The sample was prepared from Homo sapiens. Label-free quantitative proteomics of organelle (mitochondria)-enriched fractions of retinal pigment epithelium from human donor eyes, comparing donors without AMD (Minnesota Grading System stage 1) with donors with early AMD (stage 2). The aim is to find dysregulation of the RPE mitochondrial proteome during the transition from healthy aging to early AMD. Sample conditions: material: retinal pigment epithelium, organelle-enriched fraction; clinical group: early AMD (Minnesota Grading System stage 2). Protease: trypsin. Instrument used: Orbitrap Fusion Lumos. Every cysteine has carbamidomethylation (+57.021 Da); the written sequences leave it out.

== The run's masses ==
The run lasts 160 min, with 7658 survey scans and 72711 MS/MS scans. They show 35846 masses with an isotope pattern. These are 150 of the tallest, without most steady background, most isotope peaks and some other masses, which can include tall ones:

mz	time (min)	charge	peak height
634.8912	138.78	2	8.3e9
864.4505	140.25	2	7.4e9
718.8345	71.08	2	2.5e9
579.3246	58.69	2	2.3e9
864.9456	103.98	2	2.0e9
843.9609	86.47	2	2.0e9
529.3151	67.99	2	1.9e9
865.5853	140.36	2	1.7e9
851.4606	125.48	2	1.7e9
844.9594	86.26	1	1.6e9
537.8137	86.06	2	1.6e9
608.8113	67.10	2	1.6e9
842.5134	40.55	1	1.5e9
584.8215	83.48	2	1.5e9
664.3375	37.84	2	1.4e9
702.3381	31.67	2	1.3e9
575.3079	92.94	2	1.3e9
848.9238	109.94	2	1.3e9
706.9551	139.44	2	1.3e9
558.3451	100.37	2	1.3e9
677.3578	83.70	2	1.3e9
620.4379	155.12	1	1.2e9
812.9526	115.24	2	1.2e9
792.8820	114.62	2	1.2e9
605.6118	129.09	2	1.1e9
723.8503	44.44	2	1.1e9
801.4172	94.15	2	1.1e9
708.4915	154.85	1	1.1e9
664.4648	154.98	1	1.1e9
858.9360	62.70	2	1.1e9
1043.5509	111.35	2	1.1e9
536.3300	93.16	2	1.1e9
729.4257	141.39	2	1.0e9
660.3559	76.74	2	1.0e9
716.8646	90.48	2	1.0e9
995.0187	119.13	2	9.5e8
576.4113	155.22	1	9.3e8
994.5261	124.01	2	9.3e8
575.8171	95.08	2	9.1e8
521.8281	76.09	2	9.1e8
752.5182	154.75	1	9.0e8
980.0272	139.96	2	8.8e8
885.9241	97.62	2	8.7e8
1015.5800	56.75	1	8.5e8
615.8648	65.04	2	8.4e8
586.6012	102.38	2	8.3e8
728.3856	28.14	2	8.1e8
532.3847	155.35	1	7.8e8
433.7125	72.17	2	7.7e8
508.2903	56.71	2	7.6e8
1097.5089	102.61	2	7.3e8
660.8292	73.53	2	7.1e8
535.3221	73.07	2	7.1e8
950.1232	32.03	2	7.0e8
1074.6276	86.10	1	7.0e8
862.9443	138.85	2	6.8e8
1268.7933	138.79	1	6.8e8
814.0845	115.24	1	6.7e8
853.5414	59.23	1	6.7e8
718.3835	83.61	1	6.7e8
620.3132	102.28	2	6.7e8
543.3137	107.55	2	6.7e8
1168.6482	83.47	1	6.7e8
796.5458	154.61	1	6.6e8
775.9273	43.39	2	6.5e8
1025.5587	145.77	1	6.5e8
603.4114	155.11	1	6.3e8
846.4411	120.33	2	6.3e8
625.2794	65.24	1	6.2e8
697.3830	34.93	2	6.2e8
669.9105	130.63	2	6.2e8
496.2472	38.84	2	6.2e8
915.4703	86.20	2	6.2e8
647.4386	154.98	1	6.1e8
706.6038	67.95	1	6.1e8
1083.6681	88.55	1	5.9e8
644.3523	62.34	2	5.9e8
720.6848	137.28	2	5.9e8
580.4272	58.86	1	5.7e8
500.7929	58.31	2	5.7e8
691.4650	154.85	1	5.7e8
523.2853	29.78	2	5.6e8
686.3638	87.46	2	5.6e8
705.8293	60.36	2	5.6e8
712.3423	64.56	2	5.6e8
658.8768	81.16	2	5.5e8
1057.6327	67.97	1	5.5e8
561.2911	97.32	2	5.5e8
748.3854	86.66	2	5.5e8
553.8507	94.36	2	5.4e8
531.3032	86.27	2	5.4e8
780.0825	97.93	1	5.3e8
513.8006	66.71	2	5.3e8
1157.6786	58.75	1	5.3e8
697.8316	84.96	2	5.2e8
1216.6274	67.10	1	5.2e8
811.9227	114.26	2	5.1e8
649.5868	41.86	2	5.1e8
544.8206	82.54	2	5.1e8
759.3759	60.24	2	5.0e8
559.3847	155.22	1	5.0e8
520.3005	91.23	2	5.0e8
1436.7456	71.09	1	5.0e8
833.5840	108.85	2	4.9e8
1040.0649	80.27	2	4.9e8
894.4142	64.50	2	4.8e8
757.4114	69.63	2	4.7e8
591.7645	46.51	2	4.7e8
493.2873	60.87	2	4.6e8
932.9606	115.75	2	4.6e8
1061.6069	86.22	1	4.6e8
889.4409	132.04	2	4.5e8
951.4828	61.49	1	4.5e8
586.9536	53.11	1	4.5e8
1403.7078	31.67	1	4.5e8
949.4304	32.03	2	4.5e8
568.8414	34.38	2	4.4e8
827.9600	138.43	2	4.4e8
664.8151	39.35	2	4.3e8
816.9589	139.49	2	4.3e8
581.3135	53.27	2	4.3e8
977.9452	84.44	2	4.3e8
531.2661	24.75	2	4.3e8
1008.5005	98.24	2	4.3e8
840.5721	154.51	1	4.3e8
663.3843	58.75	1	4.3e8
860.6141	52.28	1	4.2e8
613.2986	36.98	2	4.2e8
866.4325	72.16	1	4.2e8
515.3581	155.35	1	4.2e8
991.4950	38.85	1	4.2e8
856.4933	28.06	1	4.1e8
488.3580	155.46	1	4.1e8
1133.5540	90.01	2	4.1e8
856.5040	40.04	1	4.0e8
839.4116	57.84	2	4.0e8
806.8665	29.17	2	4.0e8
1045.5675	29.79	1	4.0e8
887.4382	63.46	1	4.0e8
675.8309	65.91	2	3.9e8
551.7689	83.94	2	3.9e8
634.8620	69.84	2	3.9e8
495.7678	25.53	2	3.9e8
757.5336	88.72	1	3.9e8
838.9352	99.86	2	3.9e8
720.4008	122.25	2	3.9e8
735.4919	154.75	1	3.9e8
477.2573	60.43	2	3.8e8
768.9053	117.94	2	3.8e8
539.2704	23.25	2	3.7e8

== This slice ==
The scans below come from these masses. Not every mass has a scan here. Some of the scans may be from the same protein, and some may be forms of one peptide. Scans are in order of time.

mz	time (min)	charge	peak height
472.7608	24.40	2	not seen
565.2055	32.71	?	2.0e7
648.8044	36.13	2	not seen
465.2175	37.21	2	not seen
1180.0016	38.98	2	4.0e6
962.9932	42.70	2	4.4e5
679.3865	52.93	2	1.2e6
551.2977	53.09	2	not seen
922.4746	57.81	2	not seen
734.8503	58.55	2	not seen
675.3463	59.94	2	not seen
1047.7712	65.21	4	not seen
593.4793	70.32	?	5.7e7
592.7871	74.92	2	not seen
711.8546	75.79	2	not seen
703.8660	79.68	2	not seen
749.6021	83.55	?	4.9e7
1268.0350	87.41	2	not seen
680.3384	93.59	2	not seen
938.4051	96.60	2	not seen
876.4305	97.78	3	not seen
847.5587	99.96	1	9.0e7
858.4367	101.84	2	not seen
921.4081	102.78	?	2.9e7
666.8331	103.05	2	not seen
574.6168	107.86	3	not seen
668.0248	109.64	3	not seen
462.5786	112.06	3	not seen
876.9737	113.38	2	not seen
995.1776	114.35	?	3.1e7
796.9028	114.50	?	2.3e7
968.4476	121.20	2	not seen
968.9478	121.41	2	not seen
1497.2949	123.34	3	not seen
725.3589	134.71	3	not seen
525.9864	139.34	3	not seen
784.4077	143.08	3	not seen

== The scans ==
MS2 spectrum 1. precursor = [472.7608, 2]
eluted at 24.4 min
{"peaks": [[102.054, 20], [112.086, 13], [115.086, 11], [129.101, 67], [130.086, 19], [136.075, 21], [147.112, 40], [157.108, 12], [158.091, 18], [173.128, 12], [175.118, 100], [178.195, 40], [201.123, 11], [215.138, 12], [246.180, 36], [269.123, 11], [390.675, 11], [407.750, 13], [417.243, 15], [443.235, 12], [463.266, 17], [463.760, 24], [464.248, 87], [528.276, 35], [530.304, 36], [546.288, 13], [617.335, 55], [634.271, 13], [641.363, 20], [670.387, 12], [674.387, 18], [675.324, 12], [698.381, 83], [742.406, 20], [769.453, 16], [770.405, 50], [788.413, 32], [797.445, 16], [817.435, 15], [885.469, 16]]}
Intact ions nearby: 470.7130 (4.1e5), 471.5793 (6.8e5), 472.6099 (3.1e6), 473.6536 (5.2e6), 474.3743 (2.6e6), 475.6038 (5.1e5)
Ions assigned:
mz,ion
102.054,imm. E
112.086,imm. R-NH3
157.108,y1-H2O
158.091,y1-NH3
175.118,y1
417.243,y3
463.760,prec-H2O^2
464.248,prec-NH3^2
528.276,b4
546.288,y4
641.363,b5
675.324,y5
742.406,a6
770.405,b6
788.413,y6
Best hit: RLEEIER (prob. 85%); alternatively RLEELER (prob. 5%); alternatively RIEELER (prob. 5%)
Protein: Protein O-mannosyl-transferase TMTC3 (TMTC3, Q6ZXV5) (or a close relative)

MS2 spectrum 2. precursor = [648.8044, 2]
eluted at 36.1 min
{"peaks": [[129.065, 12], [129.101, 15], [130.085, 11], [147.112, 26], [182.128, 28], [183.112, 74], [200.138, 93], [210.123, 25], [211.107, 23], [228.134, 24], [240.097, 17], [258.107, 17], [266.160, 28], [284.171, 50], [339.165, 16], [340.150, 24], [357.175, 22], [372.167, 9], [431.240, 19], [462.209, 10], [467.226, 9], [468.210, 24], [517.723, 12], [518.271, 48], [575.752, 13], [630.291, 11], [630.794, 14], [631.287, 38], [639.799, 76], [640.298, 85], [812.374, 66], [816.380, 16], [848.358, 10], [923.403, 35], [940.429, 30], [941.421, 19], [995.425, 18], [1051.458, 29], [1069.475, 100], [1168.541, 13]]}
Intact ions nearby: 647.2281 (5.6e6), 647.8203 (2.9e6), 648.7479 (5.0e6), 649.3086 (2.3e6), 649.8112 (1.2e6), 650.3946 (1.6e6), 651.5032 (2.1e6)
Ions assigned:
mz,ion
129.101,y1-H2O
130.085,y1-NH3
147.112,y1
200.138,a2
210.123,b2-H2O
211.107,b2-NH3
228.134,b2
240.097,int. EQ-H2O
258.107,int. EQ
266.160,y2-H2O
284.171,y2
339.165,b3-H2O
340.150,b3-NH3
357.175,b3
372.167,int. SFH
431.240,y3
462.209,y7-NH3^2
467.226,b4-H2O
468.210,b4-NH3
518.271,y4
575.752,b9^2
630.291,b5-H2O
639.799,prec-H2O^2
640.298,prec-NH3^2
812.374,y6
848.358,b7-H2O
923.403,y7-NH3
940.429,y7
995.425,b8-H2O
1051.458,y8-H2O
1069.475,y8
1168.541,y9
Best hit: QVEQYMSFHK (prob. 99%)
Protein: Potassium/sodium hyperpolarization-activated cyclic nucleotide-gated channel 1 (HCN1, O60741) (or a close relative)

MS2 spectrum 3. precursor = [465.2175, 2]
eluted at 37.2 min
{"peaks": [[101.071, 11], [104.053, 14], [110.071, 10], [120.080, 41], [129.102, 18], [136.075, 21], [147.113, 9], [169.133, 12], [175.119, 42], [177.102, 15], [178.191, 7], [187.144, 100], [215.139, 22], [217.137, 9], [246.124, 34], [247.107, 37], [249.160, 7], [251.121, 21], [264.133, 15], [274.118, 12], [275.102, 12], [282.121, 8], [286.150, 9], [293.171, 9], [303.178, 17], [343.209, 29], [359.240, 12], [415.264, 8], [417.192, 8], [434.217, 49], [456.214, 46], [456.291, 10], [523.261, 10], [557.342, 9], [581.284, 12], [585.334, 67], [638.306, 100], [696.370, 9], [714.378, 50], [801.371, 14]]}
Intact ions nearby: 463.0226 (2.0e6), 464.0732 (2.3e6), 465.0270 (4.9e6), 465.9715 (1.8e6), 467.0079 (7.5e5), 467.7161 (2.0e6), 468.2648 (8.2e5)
Ions assigned:
mz,ion
101.071,a1
104.053,imm. M
120.080,imm. F
136.075,imm. Y
175.119,y1
264.133,a2
274.118,b2-H2O
275.102,b2-NH3
286.150,y2-NH3
303.178,y2
417.192,y3-NH3
434.217,y3
456.214,prec-H2O^2
581.284,y4
638.306,y5
801.371,y6
Best hit: QYGFMQR (prob. 99%)
Protein: Potassium/sodium hyperpolarization-activated cyclic nucleotide-gated channel 1 (HCN1, O60741)

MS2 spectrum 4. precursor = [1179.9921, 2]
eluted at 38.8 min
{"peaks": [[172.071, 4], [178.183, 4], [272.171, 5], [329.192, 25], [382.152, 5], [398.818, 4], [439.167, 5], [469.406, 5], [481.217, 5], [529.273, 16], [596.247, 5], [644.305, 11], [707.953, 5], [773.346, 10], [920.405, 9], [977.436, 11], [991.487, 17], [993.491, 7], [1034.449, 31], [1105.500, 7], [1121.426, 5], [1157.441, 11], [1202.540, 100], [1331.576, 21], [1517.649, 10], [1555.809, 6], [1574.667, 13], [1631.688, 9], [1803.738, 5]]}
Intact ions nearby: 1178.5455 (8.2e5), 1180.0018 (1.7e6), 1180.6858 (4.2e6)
Ions assigned:
mz,ion
172.071,int. GGG
272.171,y2
329.192,y3
529.273,y5
596.247,b9-H2O
644.305,y6
773.346,y7
920.405,y8
977.436,y9
1034.449,y10
1105.500,y11
1157.441,b16
1202.540,y12
1331.576,y13
1517.649,y15
1574.667,y16
1631.688,y17
Best hit: VDGGGGGGGGGGGGEEPAGGFEDAEGPR (prob. 99%)
Protein: Potassium/sodium hyperpolarization-activated cyclic nucleotide-gated channel 1 (HCN1, O60741)

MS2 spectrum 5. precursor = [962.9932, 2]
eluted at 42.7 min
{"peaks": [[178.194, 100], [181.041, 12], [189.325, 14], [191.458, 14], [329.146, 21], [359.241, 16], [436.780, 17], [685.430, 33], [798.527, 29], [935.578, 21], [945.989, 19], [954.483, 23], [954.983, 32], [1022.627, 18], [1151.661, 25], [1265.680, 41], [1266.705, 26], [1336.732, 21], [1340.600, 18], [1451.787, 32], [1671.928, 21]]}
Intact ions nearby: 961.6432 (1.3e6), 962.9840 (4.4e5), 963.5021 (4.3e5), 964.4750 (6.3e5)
Ions assigned:
mz,ion
329.146,b4-H2O
359.241,y3
685.430,y6
798.527,y7
935.578,y8
954.483,prec-NH3^2
954.983,prec-NH3^2+i
1022.627,y9
1151.661,y10
1265.680,y11
1336.732,y12
Best hit: SGTTQNANESHIVVQALR (prob. 90%)
Protein: Cytoplasmic dynein 2 heavy chain 1 (DYNC2H1, Q8NCM8)

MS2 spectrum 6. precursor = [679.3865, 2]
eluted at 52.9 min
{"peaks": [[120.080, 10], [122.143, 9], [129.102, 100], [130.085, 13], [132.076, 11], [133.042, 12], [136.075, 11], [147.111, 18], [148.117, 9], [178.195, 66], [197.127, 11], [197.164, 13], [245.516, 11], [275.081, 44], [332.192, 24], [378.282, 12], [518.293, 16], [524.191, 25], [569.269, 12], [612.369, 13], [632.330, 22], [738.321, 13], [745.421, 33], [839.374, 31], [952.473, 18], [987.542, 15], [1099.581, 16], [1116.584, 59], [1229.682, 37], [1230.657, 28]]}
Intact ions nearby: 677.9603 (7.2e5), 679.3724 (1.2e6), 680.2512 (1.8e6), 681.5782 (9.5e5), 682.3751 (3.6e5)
Ions assigned:
mz,ion
129.102,y1-H2O
130.085,y1-NH3
147.111,y1
332.192,y3
518.293,y5
632.330,y6
745.421,y7
987.542,y9
1099.581,y10-NH3
1116.584,y10
1229.682,y11
Best hit: KLEELLNSVGQK (prob. 99%)
Protein: Cytoplasmic dynein 2 heavy chain 1 (DYNC2H1, Q8NCM8)

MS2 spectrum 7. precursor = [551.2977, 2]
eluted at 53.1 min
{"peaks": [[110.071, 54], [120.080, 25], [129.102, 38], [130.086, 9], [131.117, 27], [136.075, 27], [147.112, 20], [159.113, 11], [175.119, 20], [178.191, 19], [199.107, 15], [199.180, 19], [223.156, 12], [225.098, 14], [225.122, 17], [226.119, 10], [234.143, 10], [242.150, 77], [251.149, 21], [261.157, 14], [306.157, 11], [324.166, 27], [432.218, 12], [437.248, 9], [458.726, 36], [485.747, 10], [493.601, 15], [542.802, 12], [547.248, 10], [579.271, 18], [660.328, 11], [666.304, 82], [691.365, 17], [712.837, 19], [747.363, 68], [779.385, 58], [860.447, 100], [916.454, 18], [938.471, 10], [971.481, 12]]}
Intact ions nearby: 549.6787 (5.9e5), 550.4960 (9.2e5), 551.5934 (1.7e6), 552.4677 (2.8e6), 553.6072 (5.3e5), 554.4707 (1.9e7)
Ions assigned:
mz,ion
175.119,y1
225.122,b2-NH3
242.150,b2
432.218,y3
485.747,y8-H2O^2
547.248,y4
660.328,y5
747.363,y6
860.447,y7
971.481,y8-NH3
Best hit: LQISLDQER (prob. 99%)
Protein: Cytoplasmic dynein 2 heavy chain 1 (DYNC2H1, Q8NCM8)

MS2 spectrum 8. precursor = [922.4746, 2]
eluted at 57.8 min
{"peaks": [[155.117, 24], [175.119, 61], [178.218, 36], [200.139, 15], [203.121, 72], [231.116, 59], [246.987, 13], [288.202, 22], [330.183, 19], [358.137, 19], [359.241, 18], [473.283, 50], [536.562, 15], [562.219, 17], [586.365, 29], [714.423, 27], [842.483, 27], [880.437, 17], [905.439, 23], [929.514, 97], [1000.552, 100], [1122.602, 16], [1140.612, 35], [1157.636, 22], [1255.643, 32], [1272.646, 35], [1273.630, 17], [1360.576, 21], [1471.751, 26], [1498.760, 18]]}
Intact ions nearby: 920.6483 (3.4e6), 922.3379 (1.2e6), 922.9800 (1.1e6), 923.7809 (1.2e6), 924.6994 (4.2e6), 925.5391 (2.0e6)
Ions assigned:
mz,ion
175.119,y1
203.121,a2
231.116,b2
288.202,y2
330.183,b3
358.137,int. NQD
359.241,y3
473.283,y4
586.365,y5
714.423,y6
1140.612,y10-NH3
1157.636,y10
1255.643,y11-NH3
Best hit: VMVNQDRASQ[+0.9840]QINALR (prob. 55%); alternatively VMVNQ[+0.9840]DRASQQINALR (prob. 15%); alternatively VMVNQDRASQQ[+0.9840]INALR (prob. 10%); alternatively VMVN[+0.9840]QDRASQQINALR (prob. 10%)
Protein: Kinesin-like protein KIF21A (KIF21A, Q7Z4S6)

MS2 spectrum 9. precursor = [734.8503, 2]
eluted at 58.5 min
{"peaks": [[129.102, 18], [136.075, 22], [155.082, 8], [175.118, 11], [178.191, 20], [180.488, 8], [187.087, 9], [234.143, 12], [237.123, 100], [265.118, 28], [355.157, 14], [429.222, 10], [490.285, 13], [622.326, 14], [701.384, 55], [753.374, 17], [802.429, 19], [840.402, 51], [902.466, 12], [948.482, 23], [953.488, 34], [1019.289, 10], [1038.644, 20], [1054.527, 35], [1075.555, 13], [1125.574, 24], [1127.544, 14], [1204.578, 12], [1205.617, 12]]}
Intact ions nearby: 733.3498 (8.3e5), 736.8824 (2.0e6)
Ions assigned:
mz,ion
129.102,y1-H2O
136.075,imm. Y
234.143,y2
237.123,a2
265.118,b2
701.384,y6
802.429,y7
1075.555,y9
1204.578,y10
Best hit: TYESWTPEQISK (prob. 90%)
Protein: Cytoplasmic dynein 2 heavy chain 1 (DYNC2H1, Q8NCM8)

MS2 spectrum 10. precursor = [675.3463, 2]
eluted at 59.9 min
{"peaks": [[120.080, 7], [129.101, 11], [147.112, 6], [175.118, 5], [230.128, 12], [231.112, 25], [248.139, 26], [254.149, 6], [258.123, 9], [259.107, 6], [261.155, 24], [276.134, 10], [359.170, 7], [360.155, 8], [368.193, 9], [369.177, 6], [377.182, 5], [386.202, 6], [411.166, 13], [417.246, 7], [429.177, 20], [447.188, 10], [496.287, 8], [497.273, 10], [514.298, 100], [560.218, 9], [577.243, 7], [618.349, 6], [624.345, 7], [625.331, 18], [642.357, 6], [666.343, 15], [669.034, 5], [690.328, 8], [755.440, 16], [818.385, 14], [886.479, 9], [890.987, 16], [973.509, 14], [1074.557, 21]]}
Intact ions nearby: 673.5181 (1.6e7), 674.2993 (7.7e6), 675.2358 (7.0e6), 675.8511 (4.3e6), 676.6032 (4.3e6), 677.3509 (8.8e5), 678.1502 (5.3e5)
Ions assigned:
mz,ion
120.080,imm. F
129.101,y1-H2O
147.112,y1
248.139,a2
254.149,int. PGV
258.123,b2-H2O
259.107,b2-NH3
261.155,y2
276.134,b2
359.170,b3-H2O
360.155,b3-NH3
368.193,int. PGVN
377.182,b3
417.246,y4
447.188,b4-NH3
497.273,y5-NH3
514.298,y5
577.243,b5-H2O
625.331,y6-NH3
642.357,y6
666.343,prec-H2O^2
690.328,b6-H2O
755.440,y7
818.385,b7-H2O
886.479,y8
973.509,y9
1074.557,y10
Best hit: QFTSMLQPGVNK (prob. 99%)
Protein: Potassium/sodium hyperpolarization-activated cyclic nucleotide-gated channel 1 (HCN1, O60741)

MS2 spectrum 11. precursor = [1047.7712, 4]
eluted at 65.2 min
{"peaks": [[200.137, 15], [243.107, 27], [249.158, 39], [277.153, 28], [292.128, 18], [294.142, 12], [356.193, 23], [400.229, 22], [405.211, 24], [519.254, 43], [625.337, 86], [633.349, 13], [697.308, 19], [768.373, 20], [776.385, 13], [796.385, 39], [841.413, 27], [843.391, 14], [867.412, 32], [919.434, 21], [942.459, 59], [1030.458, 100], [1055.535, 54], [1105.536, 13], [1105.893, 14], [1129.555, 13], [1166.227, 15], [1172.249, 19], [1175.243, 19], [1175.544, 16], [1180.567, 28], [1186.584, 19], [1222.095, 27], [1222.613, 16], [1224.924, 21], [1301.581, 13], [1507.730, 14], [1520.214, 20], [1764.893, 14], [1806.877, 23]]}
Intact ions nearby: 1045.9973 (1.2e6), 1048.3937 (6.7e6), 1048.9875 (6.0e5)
Ions assigned:
mz,ion
249.158,a2
277.153,b2
356.193,int. QNI
400.229,y3
405.211,b3
519.254,b4
625.337,y5
776.385,y14^2
841.413,y7
942.459,y8
1055.535,y9
1520.214,y29-NH3^2
1806.877,y17
Best hit: IYQNIQDGSLDLNAAESGVQHKPSAPQ[+0.9840]GGRLTSEPQPQR (prob. 65%); alternatively IYQNIQDGSLDLN[+0.9840]AAESGVQHKPSAPQGGRLTSEPQPQR (prob. 15%); alternatively something else (prob. 20%)
Protein: Ras-related protein Rab-14 (RAB14, P61106), if the peptide is right

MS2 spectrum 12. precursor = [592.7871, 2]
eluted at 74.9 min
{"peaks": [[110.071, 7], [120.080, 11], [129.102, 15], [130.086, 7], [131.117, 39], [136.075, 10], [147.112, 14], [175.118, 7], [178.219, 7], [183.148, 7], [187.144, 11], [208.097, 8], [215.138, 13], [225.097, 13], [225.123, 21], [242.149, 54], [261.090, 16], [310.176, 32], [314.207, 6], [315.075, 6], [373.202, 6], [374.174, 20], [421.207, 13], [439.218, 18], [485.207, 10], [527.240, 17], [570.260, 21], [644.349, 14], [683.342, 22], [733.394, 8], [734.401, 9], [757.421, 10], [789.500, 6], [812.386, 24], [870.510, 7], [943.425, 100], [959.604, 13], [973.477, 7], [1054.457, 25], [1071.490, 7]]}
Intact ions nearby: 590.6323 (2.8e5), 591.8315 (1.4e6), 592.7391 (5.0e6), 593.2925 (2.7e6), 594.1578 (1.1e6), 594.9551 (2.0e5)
Ions assigned:
mz,ion
129.102,y1-H2O
130.086,y1-NH3
136.075,imm. Y
147.112,y1
225.123,b2-NH3
242.149,b2
261.090,int. ME
310.176,y2
374.174,int. MEL
421.207,y3-H2O
439.218,y3
485.207,b4-NH3
527.240,y8-H2O^2
570.260,y4
683.342,y5
812.386,y6
943.425,y7
1054.457,y8-NH3
1071.490,y8
Best hit: LQMELMEYK (prob. 99%)
Protein: Kinesin-like protein KIF21A (KIF21A, Q7Z4S6) (or a close relative)

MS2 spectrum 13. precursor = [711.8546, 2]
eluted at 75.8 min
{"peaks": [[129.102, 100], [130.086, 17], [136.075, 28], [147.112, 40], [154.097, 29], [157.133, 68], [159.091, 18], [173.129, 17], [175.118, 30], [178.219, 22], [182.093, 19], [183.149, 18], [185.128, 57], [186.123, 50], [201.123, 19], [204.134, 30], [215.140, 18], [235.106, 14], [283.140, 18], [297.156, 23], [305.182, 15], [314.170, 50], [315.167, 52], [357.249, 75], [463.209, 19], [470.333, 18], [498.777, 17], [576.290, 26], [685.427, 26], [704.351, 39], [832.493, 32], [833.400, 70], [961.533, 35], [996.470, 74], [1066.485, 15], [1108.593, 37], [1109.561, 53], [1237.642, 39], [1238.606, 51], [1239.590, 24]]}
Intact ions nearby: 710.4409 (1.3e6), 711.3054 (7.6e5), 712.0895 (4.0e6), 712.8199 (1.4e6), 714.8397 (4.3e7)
Ions assigned:
mz,ion
136.075,imm. Y
157.133,a2
175.118,y1
185.128,b2
314.170,b3
463.209,y3
576.290,y4
704.351,y5
833.400,y6
996.470,y7
1109.561,y8
1238.606,y9
Best hit: ALELYEQLCQR (prob. 99%)
Protein: Cytoplasmic dynein 2 heavy chain 1 (DYNC2H1, Q8NCM8)
Likely also present: GKEFEFSQLPLK, 2+, precursor 711.88. Ions: y1 147.112, b2 186.123, b3 315.167, y3 357.249, y4 470.333, y6 685.427, y7 832.493, y8 961.533, y10 1237.642

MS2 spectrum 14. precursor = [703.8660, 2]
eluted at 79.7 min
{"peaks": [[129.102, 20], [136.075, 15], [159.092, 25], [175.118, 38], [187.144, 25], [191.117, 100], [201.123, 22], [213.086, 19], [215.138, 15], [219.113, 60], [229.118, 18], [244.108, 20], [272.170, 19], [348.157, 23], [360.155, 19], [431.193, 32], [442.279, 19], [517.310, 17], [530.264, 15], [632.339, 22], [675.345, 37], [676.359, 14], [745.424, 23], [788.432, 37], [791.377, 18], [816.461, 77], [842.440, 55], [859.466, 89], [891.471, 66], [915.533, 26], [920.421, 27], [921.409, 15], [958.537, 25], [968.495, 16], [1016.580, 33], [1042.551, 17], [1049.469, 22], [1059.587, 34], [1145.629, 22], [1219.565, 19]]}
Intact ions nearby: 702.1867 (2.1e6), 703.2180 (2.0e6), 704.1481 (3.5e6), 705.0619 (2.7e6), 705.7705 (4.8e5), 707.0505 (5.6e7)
Ions assigned:
mz,ion
175.118,y1
191.117,a2
201.123,int. TV
219.113,b2
229.118,int. ID
348.157,b3
431.193,b4-H2O
530.264,b5-H2O
675.345,y5
788.432,y6
842.440,y7-NH3
859.466,y7
958.537,y8
1042.551,y9-NH3
1059.587,y9
Best hit: AFETVAIDR[+0.9840]LDR (prob. 45%); alternatively AFETVALDR[+0.9840]LDR (prob. 45%)
Protein: Potassium/sodium hyperpolarization-activated cyclic nucleotide-gated channel 1 (HCN1, O60741) (or a close relative)

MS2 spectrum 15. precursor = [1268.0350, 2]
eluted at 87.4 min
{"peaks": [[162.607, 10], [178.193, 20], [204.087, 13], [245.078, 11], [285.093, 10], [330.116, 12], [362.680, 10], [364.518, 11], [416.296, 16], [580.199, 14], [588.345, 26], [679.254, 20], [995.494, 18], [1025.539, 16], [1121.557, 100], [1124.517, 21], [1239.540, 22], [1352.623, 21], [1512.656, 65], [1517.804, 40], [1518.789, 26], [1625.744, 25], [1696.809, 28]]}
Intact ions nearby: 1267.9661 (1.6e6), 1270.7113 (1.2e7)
Ions assigned:
mz,ion
245.078,int. DE
416.296,y3
588.345,y5
679.254,b6
1124.517,y9
1239.540,y10
1352.623,y11
1512.656,y12
1625.744,y13
Best hit: GDEYDVCAICLDEYEDGDKLR (prob. 99%)
Protein: E3 ubiquitin-protein ligase RNF13 (RNF13, O43567)

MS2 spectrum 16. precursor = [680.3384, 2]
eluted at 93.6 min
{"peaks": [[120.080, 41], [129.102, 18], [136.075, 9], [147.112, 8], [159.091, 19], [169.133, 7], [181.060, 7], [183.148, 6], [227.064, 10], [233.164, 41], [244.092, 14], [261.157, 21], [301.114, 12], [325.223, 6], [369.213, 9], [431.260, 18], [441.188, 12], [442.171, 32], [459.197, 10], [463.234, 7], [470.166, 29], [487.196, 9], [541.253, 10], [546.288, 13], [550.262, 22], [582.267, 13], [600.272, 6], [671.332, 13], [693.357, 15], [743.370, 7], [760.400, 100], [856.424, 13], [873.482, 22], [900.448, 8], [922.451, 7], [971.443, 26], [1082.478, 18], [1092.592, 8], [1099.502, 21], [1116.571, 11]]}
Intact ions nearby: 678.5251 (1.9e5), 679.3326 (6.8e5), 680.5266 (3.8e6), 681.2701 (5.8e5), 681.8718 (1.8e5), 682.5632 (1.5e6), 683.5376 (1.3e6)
Ions assigned:
mz,ion
129.102,y1-H2O
147.112,y1
159.091,imm. W
227.064,b2-NH3
244.092,b2
261.157,y2
301.114,b3
369.213,int. PISA
459.197,a4
463.234,y4
470.166,b4-NH3
487.196,b4
550.262,y5
582.267,b5-H2O
600.272,b5
671.332,prec-H2O^2
743.370,y7-NH3
760.400,y7
873.482,y8
1082.478,b10-NH3
1116.571,y10
Best hit: QN[+0.9840]GWLPISAMNK (prob. 99%)
Protein: NADH dehydrogenase [ubiquinone] flavoprotein 2, mitochondrial (NDUFV2, P19404)

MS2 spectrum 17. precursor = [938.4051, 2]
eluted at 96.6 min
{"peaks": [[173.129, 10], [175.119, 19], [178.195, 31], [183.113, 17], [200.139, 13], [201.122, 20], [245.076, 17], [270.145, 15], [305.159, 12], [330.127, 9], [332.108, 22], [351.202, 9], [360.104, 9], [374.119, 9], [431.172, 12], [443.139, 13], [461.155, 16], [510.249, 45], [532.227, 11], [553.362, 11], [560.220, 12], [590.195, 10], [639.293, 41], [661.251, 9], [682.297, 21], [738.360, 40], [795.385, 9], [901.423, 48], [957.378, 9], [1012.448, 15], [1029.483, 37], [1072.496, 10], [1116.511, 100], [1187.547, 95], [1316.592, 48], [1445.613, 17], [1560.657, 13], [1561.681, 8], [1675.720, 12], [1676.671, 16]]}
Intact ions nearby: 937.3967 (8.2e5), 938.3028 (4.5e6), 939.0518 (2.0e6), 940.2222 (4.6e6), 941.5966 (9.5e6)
Ions assigned:
mz,ion
173.129,a2
175.119,y1
183.113,b2-H2O
201.122,b2
245.076,int. DE
305.159,y2-NH3
330.127,int. EEA
332.108,int. TDD
360.104,int. DDE
374.119,int. DEE
431.172,b4
461.155,int. TDDE
510.249,y4
532.227,a5
560.220,b5
639.293,y5
738.360,y6
901.423,y7
957.378,b9-H2O
1012.448,y8-NH3
1029.483,y8
1116.511,y9
1187.547,y10
1316.592,y11
1560.657,y13
Best hit: VTDDEEASQYVEGMFR (prob. 99%)
Protein: Guanylyl cyclase-activating protein 2 (GUCA1B, Q9UMX6)

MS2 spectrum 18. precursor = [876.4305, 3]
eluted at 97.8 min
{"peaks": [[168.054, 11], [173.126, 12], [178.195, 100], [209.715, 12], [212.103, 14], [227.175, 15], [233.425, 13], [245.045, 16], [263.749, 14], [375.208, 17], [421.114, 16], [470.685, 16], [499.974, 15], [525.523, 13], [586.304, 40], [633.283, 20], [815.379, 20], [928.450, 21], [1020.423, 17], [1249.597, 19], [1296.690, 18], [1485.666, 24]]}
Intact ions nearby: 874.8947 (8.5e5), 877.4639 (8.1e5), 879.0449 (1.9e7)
Ions assigned:
mz,ion
227.175,b2
375.208,y3
586.304,y5
815.379,y7
928.450,y8
1249.597,y11
Best hit: ILERSHSTEPN[+0.9840]LSSFLNDPNPMK (prob. 75%); alternatively ILERSHSTEPNLSSFLNDPNPMK via the M+1 peak (prob. 15%)
Protein: LIM and calponin homology domains-containing protein 1 (LIMCH1, Q9UPQ0)

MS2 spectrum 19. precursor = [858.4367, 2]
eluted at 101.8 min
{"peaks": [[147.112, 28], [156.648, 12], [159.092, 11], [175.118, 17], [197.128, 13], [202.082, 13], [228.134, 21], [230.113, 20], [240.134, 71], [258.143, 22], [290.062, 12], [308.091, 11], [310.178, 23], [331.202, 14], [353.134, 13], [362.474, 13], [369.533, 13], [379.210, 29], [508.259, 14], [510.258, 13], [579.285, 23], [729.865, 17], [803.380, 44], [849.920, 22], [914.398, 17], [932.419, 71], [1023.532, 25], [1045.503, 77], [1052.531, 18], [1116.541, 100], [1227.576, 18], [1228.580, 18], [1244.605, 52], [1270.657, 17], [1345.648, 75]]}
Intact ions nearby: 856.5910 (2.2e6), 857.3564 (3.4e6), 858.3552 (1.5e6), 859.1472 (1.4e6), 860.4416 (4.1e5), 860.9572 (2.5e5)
Ions assigned:
mz,ion
175.118,y1
230.113,int. TQ
240.134,b3-H2O
258.143,b3
379.210,y3
508.259,y4
579.285,y5
729.865,y13^2
803.380,y7
849.920,prec-NH3^2
914.398,y8-H2O
932.419,y8
1045.503,y9
1116.541,y10
1227.576,y11-NH3
1228.580,y11-NH3+i
1244.605,y11
1345.648,y12
Best hit: GSLLTQALESHAEGFR (prob. 99%)
Protein: Mannosyl-oligosaccharide glucosidase (MOGS, Q13724)

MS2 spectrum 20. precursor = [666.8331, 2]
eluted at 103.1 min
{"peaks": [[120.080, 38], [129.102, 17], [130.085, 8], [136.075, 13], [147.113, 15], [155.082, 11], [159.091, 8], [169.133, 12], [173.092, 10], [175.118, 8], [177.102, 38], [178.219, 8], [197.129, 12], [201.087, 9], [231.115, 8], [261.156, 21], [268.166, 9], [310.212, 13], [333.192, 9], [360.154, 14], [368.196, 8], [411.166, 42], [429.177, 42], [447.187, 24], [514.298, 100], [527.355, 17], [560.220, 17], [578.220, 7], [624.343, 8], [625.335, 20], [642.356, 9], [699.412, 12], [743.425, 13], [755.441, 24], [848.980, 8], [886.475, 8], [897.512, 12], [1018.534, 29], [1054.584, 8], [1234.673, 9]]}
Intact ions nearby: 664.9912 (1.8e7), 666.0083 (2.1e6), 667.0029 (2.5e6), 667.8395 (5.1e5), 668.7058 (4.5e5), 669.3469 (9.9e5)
Relative to scan 10, this peptide measures about 17.03 Da lighter. Recurring here: that scan's y1, y2, y5, y6, y7 and y8. Shifted by that mass: that scan's b3 to 360.154.
Ions assigned:
mz,ion
120.080,imm. F
129.102,y1-H2O
130.085,y1-NH3
147.113,y1
155.082,int. PG
231.115,a2
261.156,y2
360.154,b3
429.177,b4-H2O
447.187,b4
514.298,y5
560.220,b5-H2O
625.335,y6-NH3
642.356,y6
755.441,y7
886.475,y8
Best hit: [-17.0265]-QFTSMLQPGVNK (prob. 99%)
Protein: Potassium/sodium hyperpolarization-activated cyclic nucleotide-gated channel 1 (HCN1, O60741)

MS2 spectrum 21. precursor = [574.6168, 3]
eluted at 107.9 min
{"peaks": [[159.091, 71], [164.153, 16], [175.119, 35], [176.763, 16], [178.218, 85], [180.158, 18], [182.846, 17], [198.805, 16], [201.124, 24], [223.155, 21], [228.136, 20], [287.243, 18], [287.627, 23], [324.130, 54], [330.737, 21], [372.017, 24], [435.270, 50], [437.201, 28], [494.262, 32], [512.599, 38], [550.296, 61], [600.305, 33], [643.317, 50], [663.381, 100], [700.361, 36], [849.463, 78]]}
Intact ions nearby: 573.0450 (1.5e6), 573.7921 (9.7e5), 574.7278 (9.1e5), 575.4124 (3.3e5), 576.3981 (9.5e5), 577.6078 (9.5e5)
Ions assigned:
mz,ion
159.091,imm. W
175.119,y1
201.124,int. LS
324.130,b3
435.270,y3
437.201,b8^2
512.599,y12^3
550.296,y4
643.317,y10^2
663.381,y5
849.463,y6
Best hit: GEHLSPDHWLDLFR (prob. 99%)
Protein: Cytoplasmic dynein 2 heavy chain 1 (DYNC2H1, Q8NCM8)

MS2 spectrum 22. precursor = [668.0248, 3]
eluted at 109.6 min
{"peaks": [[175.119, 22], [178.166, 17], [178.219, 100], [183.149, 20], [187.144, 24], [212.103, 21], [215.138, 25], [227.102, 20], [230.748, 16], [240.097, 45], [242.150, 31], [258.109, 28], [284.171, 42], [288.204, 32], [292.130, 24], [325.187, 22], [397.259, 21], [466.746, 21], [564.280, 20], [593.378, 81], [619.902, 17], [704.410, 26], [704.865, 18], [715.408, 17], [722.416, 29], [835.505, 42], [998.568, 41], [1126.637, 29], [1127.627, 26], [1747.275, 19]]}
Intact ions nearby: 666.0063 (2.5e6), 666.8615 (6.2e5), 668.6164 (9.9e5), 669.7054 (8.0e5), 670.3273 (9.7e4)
Ions assigned:
mz,ion
187.144,int. TI-CO
215.138,int. TI
227.102,int. EP
240.097,b2-H2O
242.150,int. QL
258.109,b2
284.171,y2
292.130,int. YGA
397.259,y3
593.378,y5
704.410,y6-H2O
722.416,y6
835.505,y7
998.568,y8
1126.637,y10
Best hit: EQLQTIYGAYLEPVLHK (prob. 99%)
Protein: Cytoplasmic dynein 2 heavy chain 1 (DYNC2H1, Q8NCM8)

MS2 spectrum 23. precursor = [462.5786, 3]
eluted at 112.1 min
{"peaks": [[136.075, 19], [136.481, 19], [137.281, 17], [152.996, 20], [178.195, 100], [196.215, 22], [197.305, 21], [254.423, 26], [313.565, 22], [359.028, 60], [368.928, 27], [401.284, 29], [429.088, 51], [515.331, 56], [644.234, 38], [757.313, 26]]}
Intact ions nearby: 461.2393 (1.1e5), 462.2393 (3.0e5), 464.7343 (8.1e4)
Ions assigned:
mz,ion
401.284,y3
515.331,y4
644.234,b5
757.313,b6
Best hit: DHDEFIINLIR via the M+1 peak (prob. 90%)
Protein: Cytoplasmic dynein 2 heavy chain 1 (DYNC2H1, Q8NCM8)

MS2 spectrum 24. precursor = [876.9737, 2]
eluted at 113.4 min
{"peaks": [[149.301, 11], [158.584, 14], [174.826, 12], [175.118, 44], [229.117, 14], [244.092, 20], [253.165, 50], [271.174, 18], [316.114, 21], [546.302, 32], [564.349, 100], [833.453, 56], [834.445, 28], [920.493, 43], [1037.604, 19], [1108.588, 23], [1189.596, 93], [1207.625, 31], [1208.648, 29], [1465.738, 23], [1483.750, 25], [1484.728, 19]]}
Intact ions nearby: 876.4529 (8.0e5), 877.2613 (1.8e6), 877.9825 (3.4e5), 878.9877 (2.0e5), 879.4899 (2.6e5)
Ions assigned:
mz,ion
175.118,y1
229.117,int. EV
253.165,b2-NH3
271.174,y2-NH3
546.302,b4
564.349,y4
833.453,y7
920.493,b7
1108.588,y9
1189.596,b10
1465.738,b12
1483.750,y12
Best hit: LRFEVFQPGDYIIR (prob. 99%)
Protein: Potassium/sodium hyperpolarization-activated cyclic nucleotide-gated channel 1 (HCN1, O60741) (or a close relative)

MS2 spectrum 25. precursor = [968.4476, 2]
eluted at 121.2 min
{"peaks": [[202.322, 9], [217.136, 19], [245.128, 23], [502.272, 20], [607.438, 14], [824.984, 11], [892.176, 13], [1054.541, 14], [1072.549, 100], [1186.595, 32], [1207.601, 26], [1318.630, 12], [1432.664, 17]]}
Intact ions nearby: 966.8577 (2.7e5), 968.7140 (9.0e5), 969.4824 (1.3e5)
Ions assigned:
mz,ion
217.136,a2
245.128,b2
502.272,y4
1054.541,y9-H2O
1072.549,y9
1186.595,y10
1432.664,y12
Best hit: MLQMDMNPSSWLAQQR (prob. 90%)
Protein: Guanylyl cyclase-activating protein 2 (GUCA1B, Q9UMX6)

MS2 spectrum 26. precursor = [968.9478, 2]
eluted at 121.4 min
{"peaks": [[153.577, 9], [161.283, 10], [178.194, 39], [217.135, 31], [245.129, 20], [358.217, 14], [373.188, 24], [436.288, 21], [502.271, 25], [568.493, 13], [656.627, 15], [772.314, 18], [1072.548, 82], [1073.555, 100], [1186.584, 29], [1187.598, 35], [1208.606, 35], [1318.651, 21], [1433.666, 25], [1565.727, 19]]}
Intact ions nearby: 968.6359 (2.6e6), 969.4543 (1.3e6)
Ions assigned:
mz,ion
217.135,a2
245.129,b2
373.188,b3
502.271,y4
1072.548,y9
1073.555,y9+i
1186.584,y10
Best hit: MLQMDMNPSSWLAQQR via the M+1 peak (prob. 90%)
Protein: Guanylyl cyclase-activating protein 2 (GUCA1B, Q9UMX6)

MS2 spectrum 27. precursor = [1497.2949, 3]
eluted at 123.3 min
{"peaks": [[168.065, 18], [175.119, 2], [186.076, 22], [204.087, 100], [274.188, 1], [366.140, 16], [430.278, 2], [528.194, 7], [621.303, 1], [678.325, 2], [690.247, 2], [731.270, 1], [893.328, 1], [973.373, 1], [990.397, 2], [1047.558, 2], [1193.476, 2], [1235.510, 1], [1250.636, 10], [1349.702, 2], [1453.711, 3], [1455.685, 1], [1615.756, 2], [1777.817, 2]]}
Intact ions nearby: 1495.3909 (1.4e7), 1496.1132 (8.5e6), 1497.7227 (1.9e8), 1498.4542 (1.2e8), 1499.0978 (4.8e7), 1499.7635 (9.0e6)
Ions assigned: nothing assigned
Best hit: no peptide assigned

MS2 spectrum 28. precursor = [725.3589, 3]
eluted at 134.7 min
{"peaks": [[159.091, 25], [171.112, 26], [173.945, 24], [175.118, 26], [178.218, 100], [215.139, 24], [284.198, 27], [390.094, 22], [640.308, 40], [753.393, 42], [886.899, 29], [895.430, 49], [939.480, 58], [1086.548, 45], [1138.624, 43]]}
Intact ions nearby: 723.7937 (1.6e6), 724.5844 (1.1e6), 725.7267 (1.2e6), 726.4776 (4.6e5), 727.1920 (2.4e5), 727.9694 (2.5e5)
Ions assigned:
mz,ion
159.091,imm. W
171.112,b2
175.118,y1
215.139,int. LT
284.198,b3
640.308,y5
753.393,y6
886.899,y14-NH3^2
895.430,y14^2
939.480,y7
1086.548,y8
Best hit: GILTPSDEFQFWIEQAHR (prob. 90%)
Protein: Cytoplasmic dynein 2 heavy chain 1 (DYNC2H1, Q8NCM8)

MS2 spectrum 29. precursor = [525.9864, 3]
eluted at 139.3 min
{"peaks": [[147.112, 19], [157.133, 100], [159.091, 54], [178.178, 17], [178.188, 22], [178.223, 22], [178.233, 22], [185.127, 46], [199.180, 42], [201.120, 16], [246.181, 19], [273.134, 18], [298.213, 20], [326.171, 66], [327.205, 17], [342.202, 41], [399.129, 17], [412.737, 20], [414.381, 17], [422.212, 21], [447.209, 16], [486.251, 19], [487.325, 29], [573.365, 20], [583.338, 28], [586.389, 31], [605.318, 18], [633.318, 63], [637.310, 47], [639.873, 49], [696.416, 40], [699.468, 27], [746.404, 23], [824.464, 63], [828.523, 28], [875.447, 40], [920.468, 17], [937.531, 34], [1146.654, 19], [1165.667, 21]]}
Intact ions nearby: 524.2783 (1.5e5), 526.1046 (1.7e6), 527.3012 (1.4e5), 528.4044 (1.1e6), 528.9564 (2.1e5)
Ions assigned:
mz,ion
147.112,y1
157.133,a2
185.127,b2
246.181,y2
298.213,b3
342.202,int. ILD
412.737,y7^2
573.365,y5
583.338,y10^2
639.873,y11^2
696.416,y12^2
824.464,y7
937.531,y8
1165.667,y10
Best hit: ALILDIIHNIDVVK (prob. 99%)
Protein: Cytoplasmic dynein 2 heavy chain 1 (DYNC2H1, Q8NCM8)
Likely also present: MRPTFLEIVNLLK, 3+, precursor 525.31. Ions: b4 486.251, y4 487.325, y5 586.389, b5 633.318, b6 746.404, y7 828.523, b7 875.447

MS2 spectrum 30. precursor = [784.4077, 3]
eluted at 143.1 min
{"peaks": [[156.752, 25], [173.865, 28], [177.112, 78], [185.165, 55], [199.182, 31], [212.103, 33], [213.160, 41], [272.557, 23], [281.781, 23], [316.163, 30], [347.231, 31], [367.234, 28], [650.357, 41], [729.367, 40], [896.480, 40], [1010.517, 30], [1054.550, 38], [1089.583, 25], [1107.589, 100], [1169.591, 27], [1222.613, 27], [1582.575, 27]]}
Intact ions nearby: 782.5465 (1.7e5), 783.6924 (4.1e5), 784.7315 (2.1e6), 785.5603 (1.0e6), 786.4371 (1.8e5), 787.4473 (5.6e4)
Ions assigned:
mz,ion
185.165,a2
212.103,int. PN
213.160,b2
347.231,y3
367.234,b4-H2O
650.357,y6
896.480,y8
1010.517,y9
1089.583,y10-H2O
1107.589,y10
1222.613,y11
Best hit: LVATMPLFANADPNFVTAMLSK (prob. 90%)
Protein: Potassium/sodium hyperpolarization-activated cyclic nucleotide-gated channel 1 (HCN1, O60741)

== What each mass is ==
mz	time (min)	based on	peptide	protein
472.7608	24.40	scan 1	RLEEIER	TMTC3 (or a close relative)
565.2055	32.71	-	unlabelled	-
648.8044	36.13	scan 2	QVEQYMSFHK	HCN1 (or a close relative)
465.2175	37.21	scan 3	QYGFMQR	HCN1
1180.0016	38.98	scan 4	VDGGGGGGGGGGGGEEPAGGFEDAEGPR	HCN1
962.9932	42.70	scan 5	SGTTQNANESHIVVQALR	DYNC2H1
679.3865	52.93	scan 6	KLEELLNSVGQK	DYNC2H1
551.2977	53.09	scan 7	LQISLDQER	DYNC2H1
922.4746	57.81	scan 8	VMVNQDRASQ[+0.9840]QINALR (uncertain)	KIF21A
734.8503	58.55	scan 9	TYESWTPEQISK	DYNC2H1
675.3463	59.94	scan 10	QFTSMLQPGVNK	HCN1
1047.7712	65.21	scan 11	IYQNIQDGSLDLNAAESGVQHKPSAPQ[+0.9840]GGRLTSEPQPQR (uncertain)	RAB14, if the peptide is right
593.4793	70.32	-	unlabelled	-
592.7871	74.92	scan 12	LQMELMEYK	KIF21A (or a close relative)
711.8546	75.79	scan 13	ALELYEQLCQR	DYNC2H1
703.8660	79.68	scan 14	AFETVAIDR[+0.9840]LDR (I or L uncertain)	HCN1 (or a close relative)
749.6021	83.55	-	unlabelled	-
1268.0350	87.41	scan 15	GDEYDVCAICLDEYEDGDKLR	RNF13
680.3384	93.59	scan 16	QN[+0.9840]GWLPISAMNK	NDUFV2
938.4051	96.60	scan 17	VTDDEEASQYVEGMFR	GUCA1B
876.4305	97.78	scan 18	ILERSHSTEPN[+0.9840]LSSFLNDPNPMK (uncertain)	LIMCH1
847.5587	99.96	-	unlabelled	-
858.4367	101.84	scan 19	GSLLTQALESHAEGFR	MOGS
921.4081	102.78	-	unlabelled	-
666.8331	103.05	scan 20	[-17.0265]-QFTSMLQPGVNK	HCN1
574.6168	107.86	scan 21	GEHLSPDHWLDLFR	DYNC2H1
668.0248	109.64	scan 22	EQLQTIYGAYLEPVLHK	DYNC2H1
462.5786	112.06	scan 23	DHDEFIINLIR via the M+1 peak	DYNC2H1
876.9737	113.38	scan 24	LRFEVFQPGDYIIR	HCN1 (or a close relative)
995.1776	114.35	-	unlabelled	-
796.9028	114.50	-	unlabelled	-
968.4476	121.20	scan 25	MLQMDMNPSSWLAQQR	GUCA1B
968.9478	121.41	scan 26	MLQMDMNPSSWLAQQR via the M+1 peak	GUCA1B
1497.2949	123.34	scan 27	unlabelled	-
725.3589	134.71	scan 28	GILTPSDEFQFWIEQAHR	DYNC2H1
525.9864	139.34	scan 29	ALILDIIHNIDVVK	DYNC2H1
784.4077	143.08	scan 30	LVATMPLFANADPNFVTAMLSK	HCN1

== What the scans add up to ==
- Scans 2, 3, 4, 10, 14, 20, 24 and 30: 7 peptides of Potassium/sodium hyperpolarization-activated cyclic nucleotide-gated channel 1 (HCN1, O60741). These scans cover residues 61-88, 90-108, 413-422, 469-504 and 582-593 of its 890 residues. 3 of the peptides could also come from a close relative.
- Scans 5, 6, 7, 9, 13, 21, 22, 23, 28 and 29: 10 peptides of Cytoplasmic dynein 2 heavy chain 1 (DYNC2H1, Q8NCM8). These scans cover residues 168-185, 1202-1215, 1598-1611, 1886-1903, 1962-1972, 2184-2194, 2436-2452, 3129-3140, 3481-3489 and 3843-3854 of its 4307 residues.
- Scans 8 and 12: 2 peptides of Kinesin-like protein KIF21A (KIF21A, Q7Z4S6). These scans cover residues 375-390 and 396-404 of its 1674 residues. 1 of the peptides could also come from a close relative.
- Scans 17, 25 and 26: 2 peptides of Guanylyl cyclase-activating protein 2 (GUCA1B, Q9UMX6). These scans cover residues 48-63 and 179-194 of its 200 residues.